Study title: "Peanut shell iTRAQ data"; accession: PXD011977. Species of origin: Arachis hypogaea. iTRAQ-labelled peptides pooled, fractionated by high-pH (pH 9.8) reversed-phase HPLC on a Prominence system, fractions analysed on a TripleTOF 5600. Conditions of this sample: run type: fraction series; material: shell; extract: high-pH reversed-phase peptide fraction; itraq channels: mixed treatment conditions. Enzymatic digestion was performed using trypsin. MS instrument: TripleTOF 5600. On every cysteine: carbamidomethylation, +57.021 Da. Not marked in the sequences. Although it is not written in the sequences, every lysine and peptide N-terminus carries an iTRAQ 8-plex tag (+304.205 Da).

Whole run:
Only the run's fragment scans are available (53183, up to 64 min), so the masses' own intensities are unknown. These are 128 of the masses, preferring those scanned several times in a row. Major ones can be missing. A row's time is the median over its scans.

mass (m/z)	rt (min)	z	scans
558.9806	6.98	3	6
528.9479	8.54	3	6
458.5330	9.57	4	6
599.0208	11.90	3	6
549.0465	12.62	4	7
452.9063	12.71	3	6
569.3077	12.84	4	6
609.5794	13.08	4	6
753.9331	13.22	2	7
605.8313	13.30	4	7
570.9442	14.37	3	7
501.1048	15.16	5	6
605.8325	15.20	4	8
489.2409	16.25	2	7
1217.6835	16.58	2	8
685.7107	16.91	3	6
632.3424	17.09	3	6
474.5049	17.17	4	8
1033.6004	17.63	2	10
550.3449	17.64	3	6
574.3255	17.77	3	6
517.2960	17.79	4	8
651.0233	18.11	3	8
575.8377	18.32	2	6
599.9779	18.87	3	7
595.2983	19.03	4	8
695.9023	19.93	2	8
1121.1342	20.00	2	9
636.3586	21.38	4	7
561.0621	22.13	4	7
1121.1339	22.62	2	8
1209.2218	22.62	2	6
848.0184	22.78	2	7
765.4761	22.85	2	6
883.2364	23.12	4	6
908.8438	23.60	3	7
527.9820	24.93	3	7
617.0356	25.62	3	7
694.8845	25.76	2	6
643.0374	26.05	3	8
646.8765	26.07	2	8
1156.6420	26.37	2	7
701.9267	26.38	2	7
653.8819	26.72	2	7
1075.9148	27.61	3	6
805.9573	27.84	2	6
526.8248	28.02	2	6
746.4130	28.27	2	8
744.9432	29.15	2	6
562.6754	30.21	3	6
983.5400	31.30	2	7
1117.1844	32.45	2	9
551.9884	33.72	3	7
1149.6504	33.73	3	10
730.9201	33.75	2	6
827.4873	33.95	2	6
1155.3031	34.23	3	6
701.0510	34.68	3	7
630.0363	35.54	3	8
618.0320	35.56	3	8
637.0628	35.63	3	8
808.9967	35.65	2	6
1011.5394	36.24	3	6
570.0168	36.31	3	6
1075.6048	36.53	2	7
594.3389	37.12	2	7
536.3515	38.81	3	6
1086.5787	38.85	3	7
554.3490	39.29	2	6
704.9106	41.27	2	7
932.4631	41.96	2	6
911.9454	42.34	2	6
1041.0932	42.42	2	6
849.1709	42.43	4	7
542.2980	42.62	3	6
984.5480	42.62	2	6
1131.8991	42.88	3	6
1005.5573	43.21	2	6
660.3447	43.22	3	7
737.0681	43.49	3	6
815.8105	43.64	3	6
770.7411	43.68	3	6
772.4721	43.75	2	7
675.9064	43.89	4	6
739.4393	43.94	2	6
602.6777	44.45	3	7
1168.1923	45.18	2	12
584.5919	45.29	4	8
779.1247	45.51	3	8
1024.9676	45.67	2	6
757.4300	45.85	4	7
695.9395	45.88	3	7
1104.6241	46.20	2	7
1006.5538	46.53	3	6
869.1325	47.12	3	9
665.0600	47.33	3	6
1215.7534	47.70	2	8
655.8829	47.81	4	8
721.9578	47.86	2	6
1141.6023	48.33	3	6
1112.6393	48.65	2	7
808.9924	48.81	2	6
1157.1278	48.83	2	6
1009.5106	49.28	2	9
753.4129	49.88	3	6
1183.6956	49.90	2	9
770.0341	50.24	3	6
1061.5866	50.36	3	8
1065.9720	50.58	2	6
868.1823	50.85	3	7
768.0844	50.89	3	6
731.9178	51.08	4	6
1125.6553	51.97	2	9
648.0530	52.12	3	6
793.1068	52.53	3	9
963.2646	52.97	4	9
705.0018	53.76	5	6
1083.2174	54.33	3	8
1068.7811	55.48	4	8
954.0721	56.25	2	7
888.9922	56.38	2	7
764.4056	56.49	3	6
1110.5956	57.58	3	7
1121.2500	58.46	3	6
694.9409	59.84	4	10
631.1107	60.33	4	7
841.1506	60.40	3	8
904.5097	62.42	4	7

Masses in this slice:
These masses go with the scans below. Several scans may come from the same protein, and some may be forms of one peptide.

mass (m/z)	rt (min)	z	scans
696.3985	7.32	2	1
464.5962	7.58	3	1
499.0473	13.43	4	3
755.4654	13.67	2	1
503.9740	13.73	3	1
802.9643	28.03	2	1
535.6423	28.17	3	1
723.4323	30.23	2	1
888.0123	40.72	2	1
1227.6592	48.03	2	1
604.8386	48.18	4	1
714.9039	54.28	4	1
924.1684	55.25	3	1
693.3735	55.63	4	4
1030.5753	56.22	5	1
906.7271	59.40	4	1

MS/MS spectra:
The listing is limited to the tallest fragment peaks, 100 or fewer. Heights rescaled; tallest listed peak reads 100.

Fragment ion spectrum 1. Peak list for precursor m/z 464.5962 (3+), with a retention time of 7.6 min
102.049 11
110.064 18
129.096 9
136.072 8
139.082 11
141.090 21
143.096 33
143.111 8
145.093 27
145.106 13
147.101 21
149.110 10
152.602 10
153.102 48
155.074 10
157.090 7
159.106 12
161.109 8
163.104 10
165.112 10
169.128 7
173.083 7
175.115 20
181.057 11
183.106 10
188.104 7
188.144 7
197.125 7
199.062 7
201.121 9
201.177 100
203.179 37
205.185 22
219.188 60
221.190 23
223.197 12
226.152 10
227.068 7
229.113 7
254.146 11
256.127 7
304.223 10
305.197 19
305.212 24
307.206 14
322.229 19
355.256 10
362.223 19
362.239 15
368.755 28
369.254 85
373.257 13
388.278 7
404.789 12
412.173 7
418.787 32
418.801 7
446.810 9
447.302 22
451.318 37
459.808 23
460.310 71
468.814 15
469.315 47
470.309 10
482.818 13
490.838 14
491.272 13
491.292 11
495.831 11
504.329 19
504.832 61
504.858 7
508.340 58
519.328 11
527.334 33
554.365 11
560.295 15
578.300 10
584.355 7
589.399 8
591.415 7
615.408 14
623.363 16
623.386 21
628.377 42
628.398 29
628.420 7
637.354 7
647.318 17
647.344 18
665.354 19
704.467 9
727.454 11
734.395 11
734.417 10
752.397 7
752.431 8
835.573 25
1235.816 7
Leading candidate: GESSVTGPVVR
Conf.: very likely
Assigned peaks: 305.212 [whole tag] | 362.239 [b1] | 373.257 [y3] | 470.309 [y4] | 491.272 [b2] | 527.334 [y5] | 560.295 [b3-H2O] | 578.300 [b3] | 628.377 [y6] | 647.318 [b4-H2O] | 727.454 [y7]

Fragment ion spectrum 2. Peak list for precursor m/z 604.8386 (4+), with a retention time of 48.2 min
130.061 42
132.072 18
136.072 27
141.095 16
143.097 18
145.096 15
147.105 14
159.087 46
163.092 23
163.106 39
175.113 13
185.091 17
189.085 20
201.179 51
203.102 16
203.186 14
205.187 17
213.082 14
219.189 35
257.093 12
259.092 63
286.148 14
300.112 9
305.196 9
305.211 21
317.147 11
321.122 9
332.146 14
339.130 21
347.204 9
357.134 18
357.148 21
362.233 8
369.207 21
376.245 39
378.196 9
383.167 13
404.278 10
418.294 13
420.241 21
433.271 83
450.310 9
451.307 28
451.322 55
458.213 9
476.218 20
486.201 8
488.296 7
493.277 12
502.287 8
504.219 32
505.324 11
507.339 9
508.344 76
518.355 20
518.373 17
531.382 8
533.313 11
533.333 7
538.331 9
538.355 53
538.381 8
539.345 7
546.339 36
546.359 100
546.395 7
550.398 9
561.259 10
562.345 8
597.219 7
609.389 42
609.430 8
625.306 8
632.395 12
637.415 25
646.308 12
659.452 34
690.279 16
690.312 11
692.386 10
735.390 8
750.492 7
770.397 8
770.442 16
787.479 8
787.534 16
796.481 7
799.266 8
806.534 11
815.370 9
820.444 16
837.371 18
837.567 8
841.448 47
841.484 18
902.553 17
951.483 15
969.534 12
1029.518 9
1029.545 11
Leading candidate: AGILQDTTETLSSWTGK
Conf.: near certain
Assigned peaks: 305.196 [y3 2+] | 332.146 [TTE internal] | 376.245 [b1] | 433.271 [b2] | 451.322 [y1] | 508.344 [y2] | 518.355 [a3] | 546.359 [b3] | 609.389 [y3] | 659.452 [b4] | 969.534 [y6]

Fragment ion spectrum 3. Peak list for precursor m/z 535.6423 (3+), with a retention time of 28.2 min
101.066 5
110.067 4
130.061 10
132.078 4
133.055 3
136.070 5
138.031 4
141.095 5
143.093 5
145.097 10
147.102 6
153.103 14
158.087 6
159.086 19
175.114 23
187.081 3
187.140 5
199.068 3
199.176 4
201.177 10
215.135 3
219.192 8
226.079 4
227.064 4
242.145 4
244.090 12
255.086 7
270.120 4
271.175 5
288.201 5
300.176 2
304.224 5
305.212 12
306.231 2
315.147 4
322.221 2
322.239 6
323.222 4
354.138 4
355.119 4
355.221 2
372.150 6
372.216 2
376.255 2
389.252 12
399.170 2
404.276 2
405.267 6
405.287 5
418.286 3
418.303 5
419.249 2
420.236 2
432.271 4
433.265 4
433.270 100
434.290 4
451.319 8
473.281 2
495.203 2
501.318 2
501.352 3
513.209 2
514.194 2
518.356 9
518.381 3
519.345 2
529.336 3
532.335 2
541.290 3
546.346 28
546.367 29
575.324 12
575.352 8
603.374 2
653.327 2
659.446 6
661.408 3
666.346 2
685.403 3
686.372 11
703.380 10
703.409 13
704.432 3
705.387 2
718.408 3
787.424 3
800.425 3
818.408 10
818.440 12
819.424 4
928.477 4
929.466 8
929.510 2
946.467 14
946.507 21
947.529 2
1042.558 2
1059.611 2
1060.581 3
Leading candidate: QLLQDQWTLR
Conf.: near certain
Assigned peaks: 271.175 [y2-NH3] | 288.201 [y2] | 305.212 [whole tag] | 372.150 [QDQ internal] | 372.216 [y3-NH3] | 389.252 [y3] | 405.267 [a1] | 433.270 [b1] | 518.356 [a2] | 529.336 [b2-NH3] | 546.346 [b2] | 575.324 [y4] | 659.446 [b3] | 686.372 [y5-NH3] | 703.380 [y5] | 818.408 [y6] | 928.477 [y7-H2O] | 946.467 [y7]

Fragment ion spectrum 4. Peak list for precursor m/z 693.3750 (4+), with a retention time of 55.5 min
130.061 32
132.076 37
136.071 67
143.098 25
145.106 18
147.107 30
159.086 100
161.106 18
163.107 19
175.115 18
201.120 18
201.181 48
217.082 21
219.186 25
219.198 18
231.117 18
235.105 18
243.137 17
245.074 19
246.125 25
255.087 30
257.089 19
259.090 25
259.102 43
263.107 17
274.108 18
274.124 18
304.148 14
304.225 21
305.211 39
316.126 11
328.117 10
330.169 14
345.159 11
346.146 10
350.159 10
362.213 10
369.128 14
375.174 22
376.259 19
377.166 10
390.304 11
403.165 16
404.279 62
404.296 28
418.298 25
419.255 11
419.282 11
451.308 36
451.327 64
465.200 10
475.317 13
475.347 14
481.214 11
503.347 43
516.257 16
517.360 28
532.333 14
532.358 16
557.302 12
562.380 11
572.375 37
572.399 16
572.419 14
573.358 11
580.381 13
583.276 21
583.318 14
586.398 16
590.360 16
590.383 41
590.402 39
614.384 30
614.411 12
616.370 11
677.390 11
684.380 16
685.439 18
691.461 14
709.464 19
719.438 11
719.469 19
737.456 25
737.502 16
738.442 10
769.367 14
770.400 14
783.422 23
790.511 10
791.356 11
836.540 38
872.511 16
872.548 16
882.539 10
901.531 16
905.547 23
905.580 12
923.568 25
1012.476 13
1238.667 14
Leading candidate: VVSFVSWELFNEQSEAYK
Conf.: very likely
Assigned peaks: 404.279 [b1] | 451.327 [y1] | 475.347 [a2] | 503.347 [b2] | 562.380 [a3] | 572.375 [b3-H2O] | 590.383 [b3] | 614.384 [y2] | 719.438 [b4-H2O] | 737.456 [b4] | 905.547 [b6-H2O] | 923.568 [b6] | 1238.667 [b8]

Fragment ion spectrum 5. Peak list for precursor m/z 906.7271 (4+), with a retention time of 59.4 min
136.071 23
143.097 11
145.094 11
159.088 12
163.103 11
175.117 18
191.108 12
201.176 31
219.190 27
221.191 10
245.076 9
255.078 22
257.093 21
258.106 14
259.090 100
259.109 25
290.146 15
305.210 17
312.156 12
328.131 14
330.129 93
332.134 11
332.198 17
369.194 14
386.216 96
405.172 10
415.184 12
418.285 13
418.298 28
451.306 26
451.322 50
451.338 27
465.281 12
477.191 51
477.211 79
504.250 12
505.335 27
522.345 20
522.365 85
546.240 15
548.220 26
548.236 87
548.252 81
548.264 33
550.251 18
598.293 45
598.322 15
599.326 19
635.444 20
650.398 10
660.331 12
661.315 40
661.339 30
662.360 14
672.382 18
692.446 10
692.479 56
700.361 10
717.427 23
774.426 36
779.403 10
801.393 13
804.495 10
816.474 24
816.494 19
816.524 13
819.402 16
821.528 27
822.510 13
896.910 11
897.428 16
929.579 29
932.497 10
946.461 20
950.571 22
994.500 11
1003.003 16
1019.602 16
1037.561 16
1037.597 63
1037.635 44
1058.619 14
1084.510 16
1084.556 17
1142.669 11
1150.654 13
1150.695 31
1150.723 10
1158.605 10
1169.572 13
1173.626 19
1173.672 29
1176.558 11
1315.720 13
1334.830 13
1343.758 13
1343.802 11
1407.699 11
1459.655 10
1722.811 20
Leading candidate: LSPDVIEDLGIYIVAFDRPGYGESDPDPNR
Conf.: very likely
Assigned peaks: 175.117 [y1] | 369.194 [y3-NH3] | 386.216 [y3] | 418.298 [b1] | 505.335 [b2] | 598.293 [y5] | 816.474 [b5] | 896.910 [y16 2+] | 929.579 [b6] | 1058.619 [b7] | 1084.510 [y19 2+] | 1169.572 [y21 2+] | 1173.626 [b8] | 1343.758 [b10] | 1459.655 [y13]

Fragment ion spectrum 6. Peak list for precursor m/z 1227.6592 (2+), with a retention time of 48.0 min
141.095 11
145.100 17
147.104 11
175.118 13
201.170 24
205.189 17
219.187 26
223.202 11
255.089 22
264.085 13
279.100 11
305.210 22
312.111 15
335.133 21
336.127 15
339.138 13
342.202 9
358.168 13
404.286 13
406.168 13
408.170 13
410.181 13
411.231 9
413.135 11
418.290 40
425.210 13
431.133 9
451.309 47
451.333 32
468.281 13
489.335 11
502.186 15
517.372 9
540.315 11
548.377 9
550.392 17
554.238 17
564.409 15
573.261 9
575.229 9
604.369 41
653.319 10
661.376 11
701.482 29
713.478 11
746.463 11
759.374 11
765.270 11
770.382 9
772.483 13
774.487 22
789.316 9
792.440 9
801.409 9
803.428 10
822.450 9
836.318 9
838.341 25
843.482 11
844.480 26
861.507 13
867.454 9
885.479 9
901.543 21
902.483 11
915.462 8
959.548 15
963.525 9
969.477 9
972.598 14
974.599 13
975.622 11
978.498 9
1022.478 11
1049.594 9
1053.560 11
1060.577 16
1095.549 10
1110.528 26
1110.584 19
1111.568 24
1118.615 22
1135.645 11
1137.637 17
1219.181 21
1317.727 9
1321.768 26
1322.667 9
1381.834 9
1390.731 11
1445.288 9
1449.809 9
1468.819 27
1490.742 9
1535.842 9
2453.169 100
Leading candidate: LADGISLYSIGTDMYVK
Conf.: very likely
Assigned peaks: 418.290 [b1] | 489.335 [b2] | 550.392 [y2] | 604.369 [b3] | 661.376 [b4] | 774.487 [b5] | 843.482 [b6-H2O] | 844.480 [y4] | 861.507 [b6] | 974.599 [b7] | 1060.577 [y6] | 1137.637 [b8] | 1219.181 [precursor-NH3 2+] | 1317.727 [y9]

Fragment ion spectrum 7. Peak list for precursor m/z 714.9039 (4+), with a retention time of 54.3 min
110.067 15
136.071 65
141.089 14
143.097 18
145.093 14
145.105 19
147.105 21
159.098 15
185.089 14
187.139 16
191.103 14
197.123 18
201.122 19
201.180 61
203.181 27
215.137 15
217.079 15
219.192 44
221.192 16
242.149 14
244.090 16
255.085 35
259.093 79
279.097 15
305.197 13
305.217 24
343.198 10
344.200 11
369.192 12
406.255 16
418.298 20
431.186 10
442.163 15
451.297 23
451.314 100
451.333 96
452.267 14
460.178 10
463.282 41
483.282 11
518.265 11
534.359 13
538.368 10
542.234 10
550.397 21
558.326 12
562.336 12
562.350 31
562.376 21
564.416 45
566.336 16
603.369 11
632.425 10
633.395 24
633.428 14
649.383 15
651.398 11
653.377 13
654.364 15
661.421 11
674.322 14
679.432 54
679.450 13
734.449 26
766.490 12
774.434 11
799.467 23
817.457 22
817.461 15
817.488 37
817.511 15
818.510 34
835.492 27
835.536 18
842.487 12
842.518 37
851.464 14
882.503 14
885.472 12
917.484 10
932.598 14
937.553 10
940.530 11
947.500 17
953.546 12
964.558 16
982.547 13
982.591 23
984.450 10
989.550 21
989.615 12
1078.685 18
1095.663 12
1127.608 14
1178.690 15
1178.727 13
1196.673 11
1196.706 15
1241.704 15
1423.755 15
Leading candidate: TGVATTFLTLQDTDVFYDLK
Conf.: near certain
Assigned peaks: 343.198 [TLQ internal] | 406.255 [b1] | 451.314 [y1] | 463.282 [b2] | 534.359 [a3] | 562.350 [b3] | 633.395 [b4] | 661.421 [y3-H2O] | 679.432 [y3] | 734.449 [b5] | 817.461 [b6-H2O] | 835.492 [b6] | 842.487 [y4] | 964.558 [b7-H2O] | 982.547 [b7] | 989.550 [y5] | 1178.690 [b9-H2O] | 1196.673 [b9]

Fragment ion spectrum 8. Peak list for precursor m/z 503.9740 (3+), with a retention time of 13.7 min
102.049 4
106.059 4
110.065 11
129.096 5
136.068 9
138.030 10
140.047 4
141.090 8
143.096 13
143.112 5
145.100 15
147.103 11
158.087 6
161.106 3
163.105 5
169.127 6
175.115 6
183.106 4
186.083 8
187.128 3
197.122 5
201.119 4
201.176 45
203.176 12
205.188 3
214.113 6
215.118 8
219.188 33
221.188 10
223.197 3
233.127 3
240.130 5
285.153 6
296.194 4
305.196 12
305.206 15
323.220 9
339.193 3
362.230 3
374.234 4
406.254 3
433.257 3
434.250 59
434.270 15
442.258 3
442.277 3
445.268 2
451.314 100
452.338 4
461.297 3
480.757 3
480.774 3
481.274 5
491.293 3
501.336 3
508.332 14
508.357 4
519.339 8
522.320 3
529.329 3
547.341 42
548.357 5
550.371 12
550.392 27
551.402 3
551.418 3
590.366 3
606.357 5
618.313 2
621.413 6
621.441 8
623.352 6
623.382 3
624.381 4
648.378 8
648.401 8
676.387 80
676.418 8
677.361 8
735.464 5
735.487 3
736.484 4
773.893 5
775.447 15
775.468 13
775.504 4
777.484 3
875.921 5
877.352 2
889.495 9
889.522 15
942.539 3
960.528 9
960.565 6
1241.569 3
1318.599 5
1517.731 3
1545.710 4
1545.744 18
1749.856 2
Leading candidate: ELEVNAVK
Conf.: near certain
Assigned peaks: 285.153 [VNA internal] | 406.254 [a1] | 434.250 [b1] | 451.314 [y1] | 519.339 [a2] | 529.329 [b2-H2O] | 547.341 [b2] | 550.392 [y2] | 621.413 [y3] | 648.378 [a3] | 676.387 [b3] | 735.464 [y4] | 775.447 [b4] | 889.495 [b5] | 960.528 [b6]

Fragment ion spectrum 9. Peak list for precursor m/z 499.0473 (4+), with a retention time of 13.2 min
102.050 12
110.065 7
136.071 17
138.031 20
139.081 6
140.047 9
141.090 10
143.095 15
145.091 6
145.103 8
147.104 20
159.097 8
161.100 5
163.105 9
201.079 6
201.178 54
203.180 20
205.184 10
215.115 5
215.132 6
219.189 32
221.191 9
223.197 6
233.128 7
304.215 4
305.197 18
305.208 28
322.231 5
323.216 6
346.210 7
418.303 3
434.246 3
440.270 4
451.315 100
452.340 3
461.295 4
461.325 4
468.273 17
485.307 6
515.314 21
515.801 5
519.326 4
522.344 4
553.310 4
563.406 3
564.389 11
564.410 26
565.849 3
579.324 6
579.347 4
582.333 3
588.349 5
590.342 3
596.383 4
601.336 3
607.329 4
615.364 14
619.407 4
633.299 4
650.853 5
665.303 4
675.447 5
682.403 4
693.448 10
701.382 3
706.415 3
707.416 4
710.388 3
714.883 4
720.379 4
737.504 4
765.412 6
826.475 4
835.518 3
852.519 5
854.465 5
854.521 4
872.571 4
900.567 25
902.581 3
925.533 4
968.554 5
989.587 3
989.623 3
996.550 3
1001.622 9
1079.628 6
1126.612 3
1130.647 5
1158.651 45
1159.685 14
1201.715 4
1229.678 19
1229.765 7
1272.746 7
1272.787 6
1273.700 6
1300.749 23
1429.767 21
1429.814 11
Leading candidate: YKEEAAELK
Conf.: near certain
Assigned peaks: 451.315 [y1] | 468.273 [b1] | 515.314 [b3 2+] | 564.410 [y2] | 615.364 [b5 2+] | 675.447 [y3-H2O] | 693.448 [y3] | 835.518 [y5] | 872.571 [a2] | 900.567 [b2] | 1001.622 [a3] | 1158.651 [b4] | 1229.678 [b5] | 1300.749 [b6] | 1429.767 [b7]

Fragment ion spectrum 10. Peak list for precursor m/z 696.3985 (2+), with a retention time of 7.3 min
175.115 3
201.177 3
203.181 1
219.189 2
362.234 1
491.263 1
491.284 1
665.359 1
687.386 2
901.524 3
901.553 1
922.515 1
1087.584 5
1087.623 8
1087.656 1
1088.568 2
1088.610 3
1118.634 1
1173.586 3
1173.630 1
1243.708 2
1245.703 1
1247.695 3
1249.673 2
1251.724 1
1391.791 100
Leading candidate: GESSVTGPVVR
Conf.: toss-up
Assigned peaks: 362.234 [b1] | 491.284 [b2] | 687.386 [precursor-H2O 2+] | 901.524 [y9]

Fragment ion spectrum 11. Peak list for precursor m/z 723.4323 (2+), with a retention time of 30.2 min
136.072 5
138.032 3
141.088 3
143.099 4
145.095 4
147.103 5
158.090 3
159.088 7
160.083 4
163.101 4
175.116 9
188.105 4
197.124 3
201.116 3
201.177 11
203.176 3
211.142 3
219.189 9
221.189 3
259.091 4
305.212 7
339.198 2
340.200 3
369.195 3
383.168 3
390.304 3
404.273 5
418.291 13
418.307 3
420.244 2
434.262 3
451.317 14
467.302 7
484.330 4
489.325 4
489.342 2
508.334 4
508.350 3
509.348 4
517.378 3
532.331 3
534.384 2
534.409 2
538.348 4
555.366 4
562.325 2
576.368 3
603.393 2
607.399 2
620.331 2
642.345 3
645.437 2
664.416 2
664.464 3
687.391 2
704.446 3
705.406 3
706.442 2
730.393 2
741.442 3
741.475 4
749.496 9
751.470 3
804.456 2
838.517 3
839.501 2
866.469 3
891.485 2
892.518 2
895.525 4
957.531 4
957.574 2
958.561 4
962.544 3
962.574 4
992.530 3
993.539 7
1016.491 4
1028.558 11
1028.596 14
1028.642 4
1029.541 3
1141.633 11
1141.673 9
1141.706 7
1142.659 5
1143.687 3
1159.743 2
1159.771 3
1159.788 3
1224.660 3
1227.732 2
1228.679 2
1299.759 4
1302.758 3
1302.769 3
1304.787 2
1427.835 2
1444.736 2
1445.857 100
Leading candidate: IASEWAPVIR
Conf.: near certain
Assigned peaks: 158.090 [y1-NH3] | 175.116 [y1] | 305.212 [whole tag] | 390.304 [a1] | 418.291 [b1] | 467.302 [y4-NH3] | 484.330 [y4] | 489.342 [b2] | 555.366 [y5] | 576.368 [b3] | 687.391 [b4-H2O] | 705.406 [b4] | 741.442 [y6] | 891.485 [b5] | 957.531 [y8] | 962.544 [b6] | 1028.558 [y9] | 1445.857 [precursor]

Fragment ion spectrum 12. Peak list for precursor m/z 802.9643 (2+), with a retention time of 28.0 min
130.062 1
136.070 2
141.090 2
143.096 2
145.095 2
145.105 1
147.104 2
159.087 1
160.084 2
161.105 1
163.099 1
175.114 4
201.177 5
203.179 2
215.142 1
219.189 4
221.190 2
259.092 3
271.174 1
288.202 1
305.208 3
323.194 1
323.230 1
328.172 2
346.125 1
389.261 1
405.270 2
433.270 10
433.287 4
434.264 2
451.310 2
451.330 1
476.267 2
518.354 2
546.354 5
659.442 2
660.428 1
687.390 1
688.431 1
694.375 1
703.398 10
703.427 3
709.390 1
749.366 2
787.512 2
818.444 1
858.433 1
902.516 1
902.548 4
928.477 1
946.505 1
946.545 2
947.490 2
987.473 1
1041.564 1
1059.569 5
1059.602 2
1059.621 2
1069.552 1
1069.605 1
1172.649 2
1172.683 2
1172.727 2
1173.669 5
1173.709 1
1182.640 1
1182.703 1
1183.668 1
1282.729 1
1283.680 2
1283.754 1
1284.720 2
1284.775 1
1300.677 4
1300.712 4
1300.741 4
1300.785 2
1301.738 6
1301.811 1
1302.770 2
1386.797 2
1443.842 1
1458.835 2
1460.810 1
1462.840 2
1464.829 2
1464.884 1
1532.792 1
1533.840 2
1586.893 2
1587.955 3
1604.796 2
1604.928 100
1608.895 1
Same neutral mass as scan 3, in a different charge state and at about the same time. The peaks in common include scan 3's b1, b2, b3 and y2.
Leading candidate: QLLQDQWTLR
Conf.: near certain
Assigned peaks: 271.174 [y2-NH3] | 288.202 [y2] | 405.270 [a1] | 433.270 [b1] | 518.354 [a2] | 546.354 [b2] | 659.442 [b3] | 703.398 [y5] | 787.512 [b4] | 902.516 [b5] | 928.477 [y7-H2O] | 1041.564 [y8-H2O] | 1059.569 [y8] | 1172.649 [y9] | 1300.677 [b8-NH3]

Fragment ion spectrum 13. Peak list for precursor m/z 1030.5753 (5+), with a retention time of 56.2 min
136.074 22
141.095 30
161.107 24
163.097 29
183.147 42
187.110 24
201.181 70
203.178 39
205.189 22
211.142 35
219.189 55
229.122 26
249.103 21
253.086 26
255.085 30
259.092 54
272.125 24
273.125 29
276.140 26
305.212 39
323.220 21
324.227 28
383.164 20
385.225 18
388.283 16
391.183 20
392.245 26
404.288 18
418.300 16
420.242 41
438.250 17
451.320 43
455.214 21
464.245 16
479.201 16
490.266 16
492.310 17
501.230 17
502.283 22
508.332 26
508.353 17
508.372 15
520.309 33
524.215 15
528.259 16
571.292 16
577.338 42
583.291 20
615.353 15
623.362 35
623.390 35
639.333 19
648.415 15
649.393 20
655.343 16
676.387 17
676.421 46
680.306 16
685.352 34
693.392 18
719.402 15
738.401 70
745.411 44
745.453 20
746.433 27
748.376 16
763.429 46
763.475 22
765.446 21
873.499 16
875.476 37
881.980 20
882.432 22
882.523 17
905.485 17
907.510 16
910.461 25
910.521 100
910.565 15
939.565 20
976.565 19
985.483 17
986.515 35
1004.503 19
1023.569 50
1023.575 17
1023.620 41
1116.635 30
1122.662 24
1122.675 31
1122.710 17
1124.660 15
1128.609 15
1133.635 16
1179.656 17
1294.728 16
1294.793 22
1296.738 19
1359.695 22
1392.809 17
Leading candidate: SQGVSFLVGDVEASQGAFQYFGLKEEDVPLIIIQHN(deam)DGK
Conf.: likely
Competing matches: SQGVSFLVGDVEASQGAFQYFGLKEEDVPLIIIQHNDGK via the M+1 peak, long shot
A deamidated peptide is hard to tell from a heavier isotope of the unmodified one.
Assigned peaks, assuming the first: 136.074 [immonium Y] | 272.125 [VGD internal] | 305.212 [whole tag] | 324.227 [PLI internal] | 392.245 [b1] | 451.320 [y1] | 492.310 [a2] | 502.283 [b2-H2O] | 508.332 [y2] | 520.309 [b2] | 615.353 [y8 2+] | 623.362 [y3] | 676.387 [b4] | 738.401 [y4] | 745.411 [b5-H2O] | 763.429 [b5] | 875.476 [y13-NH3 2+] | 985.483 [y6-H2O] | 1023.575 [b7] | 1122.662 [b8] | 1179.656 [b9]

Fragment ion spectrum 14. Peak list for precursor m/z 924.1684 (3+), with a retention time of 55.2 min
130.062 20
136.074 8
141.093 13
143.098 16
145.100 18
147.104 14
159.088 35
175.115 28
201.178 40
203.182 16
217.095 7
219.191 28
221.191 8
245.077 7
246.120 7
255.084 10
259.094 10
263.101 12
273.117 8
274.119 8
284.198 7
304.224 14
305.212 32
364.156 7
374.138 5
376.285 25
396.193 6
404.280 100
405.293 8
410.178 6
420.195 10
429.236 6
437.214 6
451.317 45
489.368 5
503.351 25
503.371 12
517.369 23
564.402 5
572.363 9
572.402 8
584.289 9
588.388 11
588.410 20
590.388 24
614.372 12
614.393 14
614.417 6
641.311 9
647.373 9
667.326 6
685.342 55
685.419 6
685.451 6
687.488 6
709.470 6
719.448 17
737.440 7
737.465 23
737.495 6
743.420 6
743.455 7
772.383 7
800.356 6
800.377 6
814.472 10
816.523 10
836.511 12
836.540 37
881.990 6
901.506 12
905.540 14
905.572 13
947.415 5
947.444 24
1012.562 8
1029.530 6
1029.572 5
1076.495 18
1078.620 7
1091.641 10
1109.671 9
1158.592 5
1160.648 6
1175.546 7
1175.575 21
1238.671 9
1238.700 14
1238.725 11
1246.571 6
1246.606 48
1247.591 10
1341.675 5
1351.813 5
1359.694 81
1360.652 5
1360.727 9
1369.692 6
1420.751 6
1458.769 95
The same neutral mass as scan 4, in a different charge state and at about the same time. Recurring here: scan 4's b1, b2, b3, b4, b8, y1 and y2.
Leading candidate: VVSFVSWELFNEQSEAYK
Conf.: near certain
Assigned peaks: 136.074 [immonium Y] | 305.212 [whole tag] | 376.285 [a1] | 404.280 [b1] | 451.317 [y1] | 503.351 [b2] | 572.363 [b3-H2O] | 590.388 [b3] | 614.372 [y2] | 685.419 [y3] | 719.448 [b4-H2O] | 737.440 [b4] | 814.472 [y4] | 836.511 [b5] | 901.506 [y5] | 905.540 [b6-H2O] | 1029.572 [y6] | 1158.592 [y7] | 1175.575 [y17-NH3 2+] | 1238.671 [b8]

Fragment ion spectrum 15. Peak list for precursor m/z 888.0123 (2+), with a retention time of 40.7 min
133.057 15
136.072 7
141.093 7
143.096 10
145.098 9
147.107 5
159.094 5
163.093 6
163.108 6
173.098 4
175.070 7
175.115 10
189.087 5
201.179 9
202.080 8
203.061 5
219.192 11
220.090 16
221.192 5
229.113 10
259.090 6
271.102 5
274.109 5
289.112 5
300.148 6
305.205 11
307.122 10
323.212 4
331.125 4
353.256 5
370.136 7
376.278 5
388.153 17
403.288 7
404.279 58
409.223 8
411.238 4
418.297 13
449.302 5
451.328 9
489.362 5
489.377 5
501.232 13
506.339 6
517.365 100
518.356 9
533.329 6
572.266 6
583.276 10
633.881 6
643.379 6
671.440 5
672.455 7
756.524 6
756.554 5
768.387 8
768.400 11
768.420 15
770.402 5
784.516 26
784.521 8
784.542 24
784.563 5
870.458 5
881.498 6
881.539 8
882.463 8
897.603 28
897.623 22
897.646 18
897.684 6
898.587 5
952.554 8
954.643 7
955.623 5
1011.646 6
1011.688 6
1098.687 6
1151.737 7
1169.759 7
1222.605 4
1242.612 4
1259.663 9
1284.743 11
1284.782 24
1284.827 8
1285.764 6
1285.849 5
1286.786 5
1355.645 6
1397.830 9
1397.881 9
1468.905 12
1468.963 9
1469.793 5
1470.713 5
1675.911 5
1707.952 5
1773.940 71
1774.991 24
Leading candidate: VLPGLIGGSADLASSN
Conf.: likely
Competing matches: VLPGLLGGSADLASSN, long shot
Mass alone cannot separate the I and L versions.
Assigned peaks, assuming the first: 202.080 [y2-H2O] | 220.090 [y2] | 289.112 [y3-H2O] | 307.122 [y3] | 331.125 [GSAD internal] | 404.279 [b1] | 489.377 [a2] | 517.365 [b2] | 671.440 [b4] | 756.524 [a5] | 784.521 [b5] | 897.603 [b6] | 954.643 [b7] | 1011.646 [b8] | 1098.687 [b9] | 1284.743 [b11] | 1397.830 [b12] | 1774.991 [precursor]

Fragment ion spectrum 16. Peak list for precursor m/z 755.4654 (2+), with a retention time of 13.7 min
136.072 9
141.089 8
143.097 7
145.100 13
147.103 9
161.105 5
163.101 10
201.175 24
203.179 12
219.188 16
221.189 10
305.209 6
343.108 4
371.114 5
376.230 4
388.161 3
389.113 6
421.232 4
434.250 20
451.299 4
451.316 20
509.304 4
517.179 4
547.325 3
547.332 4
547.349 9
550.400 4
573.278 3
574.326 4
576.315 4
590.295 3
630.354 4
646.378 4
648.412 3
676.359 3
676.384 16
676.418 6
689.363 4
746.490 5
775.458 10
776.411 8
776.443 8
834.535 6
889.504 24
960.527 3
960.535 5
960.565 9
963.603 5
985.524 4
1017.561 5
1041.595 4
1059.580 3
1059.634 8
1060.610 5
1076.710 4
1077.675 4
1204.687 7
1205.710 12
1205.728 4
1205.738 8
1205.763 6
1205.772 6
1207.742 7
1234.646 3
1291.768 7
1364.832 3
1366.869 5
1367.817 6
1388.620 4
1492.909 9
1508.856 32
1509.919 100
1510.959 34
Same neutral mass as scan 8, in a different charge state and at about the same time. Recurring here: that scan's b1, b2, b3, b4, b5, b6 and y1.
Leading candidate: ELEVNAVK
Conf.: near certain
Assigned peaks: 434.250 [b1] | 451.316 [y1] | 547.332 [b2] | 676.384 [b3] | 775.458 [b4] | 834.535 [y5] | 889.504 [b5] | 960.527 [b6] | 1041.595 [b7-H2O] | 1059.580 [b7] | 1059.634 [y7-NH3]

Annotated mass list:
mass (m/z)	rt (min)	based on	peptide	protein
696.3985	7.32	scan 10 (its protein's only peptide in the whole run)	GESSVTGPVVR (uncertain)	Protein disulfide-isomerase (A0A445C9Y8), if the peptide is right (rests on one peptide)
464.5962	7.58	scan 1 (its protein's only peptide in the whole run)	GESSVTGPVVR	Protein disulfide-isomerase (A0A445C9Y8) (rests on one peptide)
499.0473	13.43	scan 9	YKEEAAELK	transketolase (A0A445EA33)
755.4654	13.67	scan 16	ELEVNAVK	Glycosyltransferase (A0A6B9V2A3)
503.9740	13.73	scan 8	ELEVNAVK	Glycosyltransferase (A0A6B9V2A3)
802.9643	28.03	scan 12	QLLQDQWTLR	AB hydrolase-1 domain-containing protein (A0A445E760)
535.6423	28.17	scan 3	QLLQDQWTLR	AB hydrolase-1 domain-containing protein (A0A445E760)
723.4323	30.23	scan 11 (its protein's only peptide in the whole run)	IASEWAPVIR	N-acyl-aliphatic-L-amino acid amidohydrolase (A0A444X3R1) (rests on one peptide)
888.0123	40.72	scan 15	VLPGLIGGSADLASSN (I or L uncertain)	transketolase (A0A445EA33)
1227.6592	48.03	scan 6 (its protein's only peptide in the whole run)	LADGISLYSIGTDMYVK	DEAD-box ATP-dependent RNA helicase 53 (A0A445C3Y5) (rests on one peptide)
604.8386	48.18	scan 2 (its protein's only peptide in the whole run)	AGILQDTTETLSSWTGK	Leucine-rich repeat-containing N-terminal plant-type domain-containing protein (A0A445BDY6) (rests on one peptide)
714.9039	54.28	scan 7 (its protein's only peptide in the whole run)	TGVATTFLTLQDTDVFYDLK	DEAD-box ATP-dependent RNA helicase 21 (A0A445AYA8) (rests on one peptide)
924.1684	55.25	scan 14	VVSFVSWELFNEQSEAYK	transketolase (A0A445EA33)
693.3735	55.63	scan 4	VVSFVSWELFNEQSEAYK	transketolase (A0A445EA33)
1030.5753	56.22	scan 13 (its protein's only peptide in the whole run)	SQGVSFLVGDVEASQGAFQYFGLKEEDVPLIIIQHN(deam)DGK (uncertain)	Protein disulfide-isomerase (A0A445C9Y8) (rests on one peptide)
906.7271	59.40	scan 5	LSPDVIEDLGIYIVAFDRPGYGESDPDPNR	AB hydrolase-1 domain-containing protein (A0A445E760)

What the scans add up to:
- Scans 1 and 13: 2 peptides of Protein disulfide-isomerase (Ahy_A07g033739, A0A445C9Y8). These scans cover residues 208-218 and 301-339 of its 509 residues. Scan 10 may belong here too.
- Scans 3, 5 and 12: 2 peptides of AB hydrolase-1 domain-containing protein (Ahy_A02g005613, A0A445E760). These scans cover residues 117-146 and 250-259 of its 406 residues.
- Scans 4, 9, 14 and 15: 3 peptides of transketolase (Ahy_A02g006335, A0A445EA33). These scans cover residues 395-403, 444-459 and 655-672 of its 738 residues.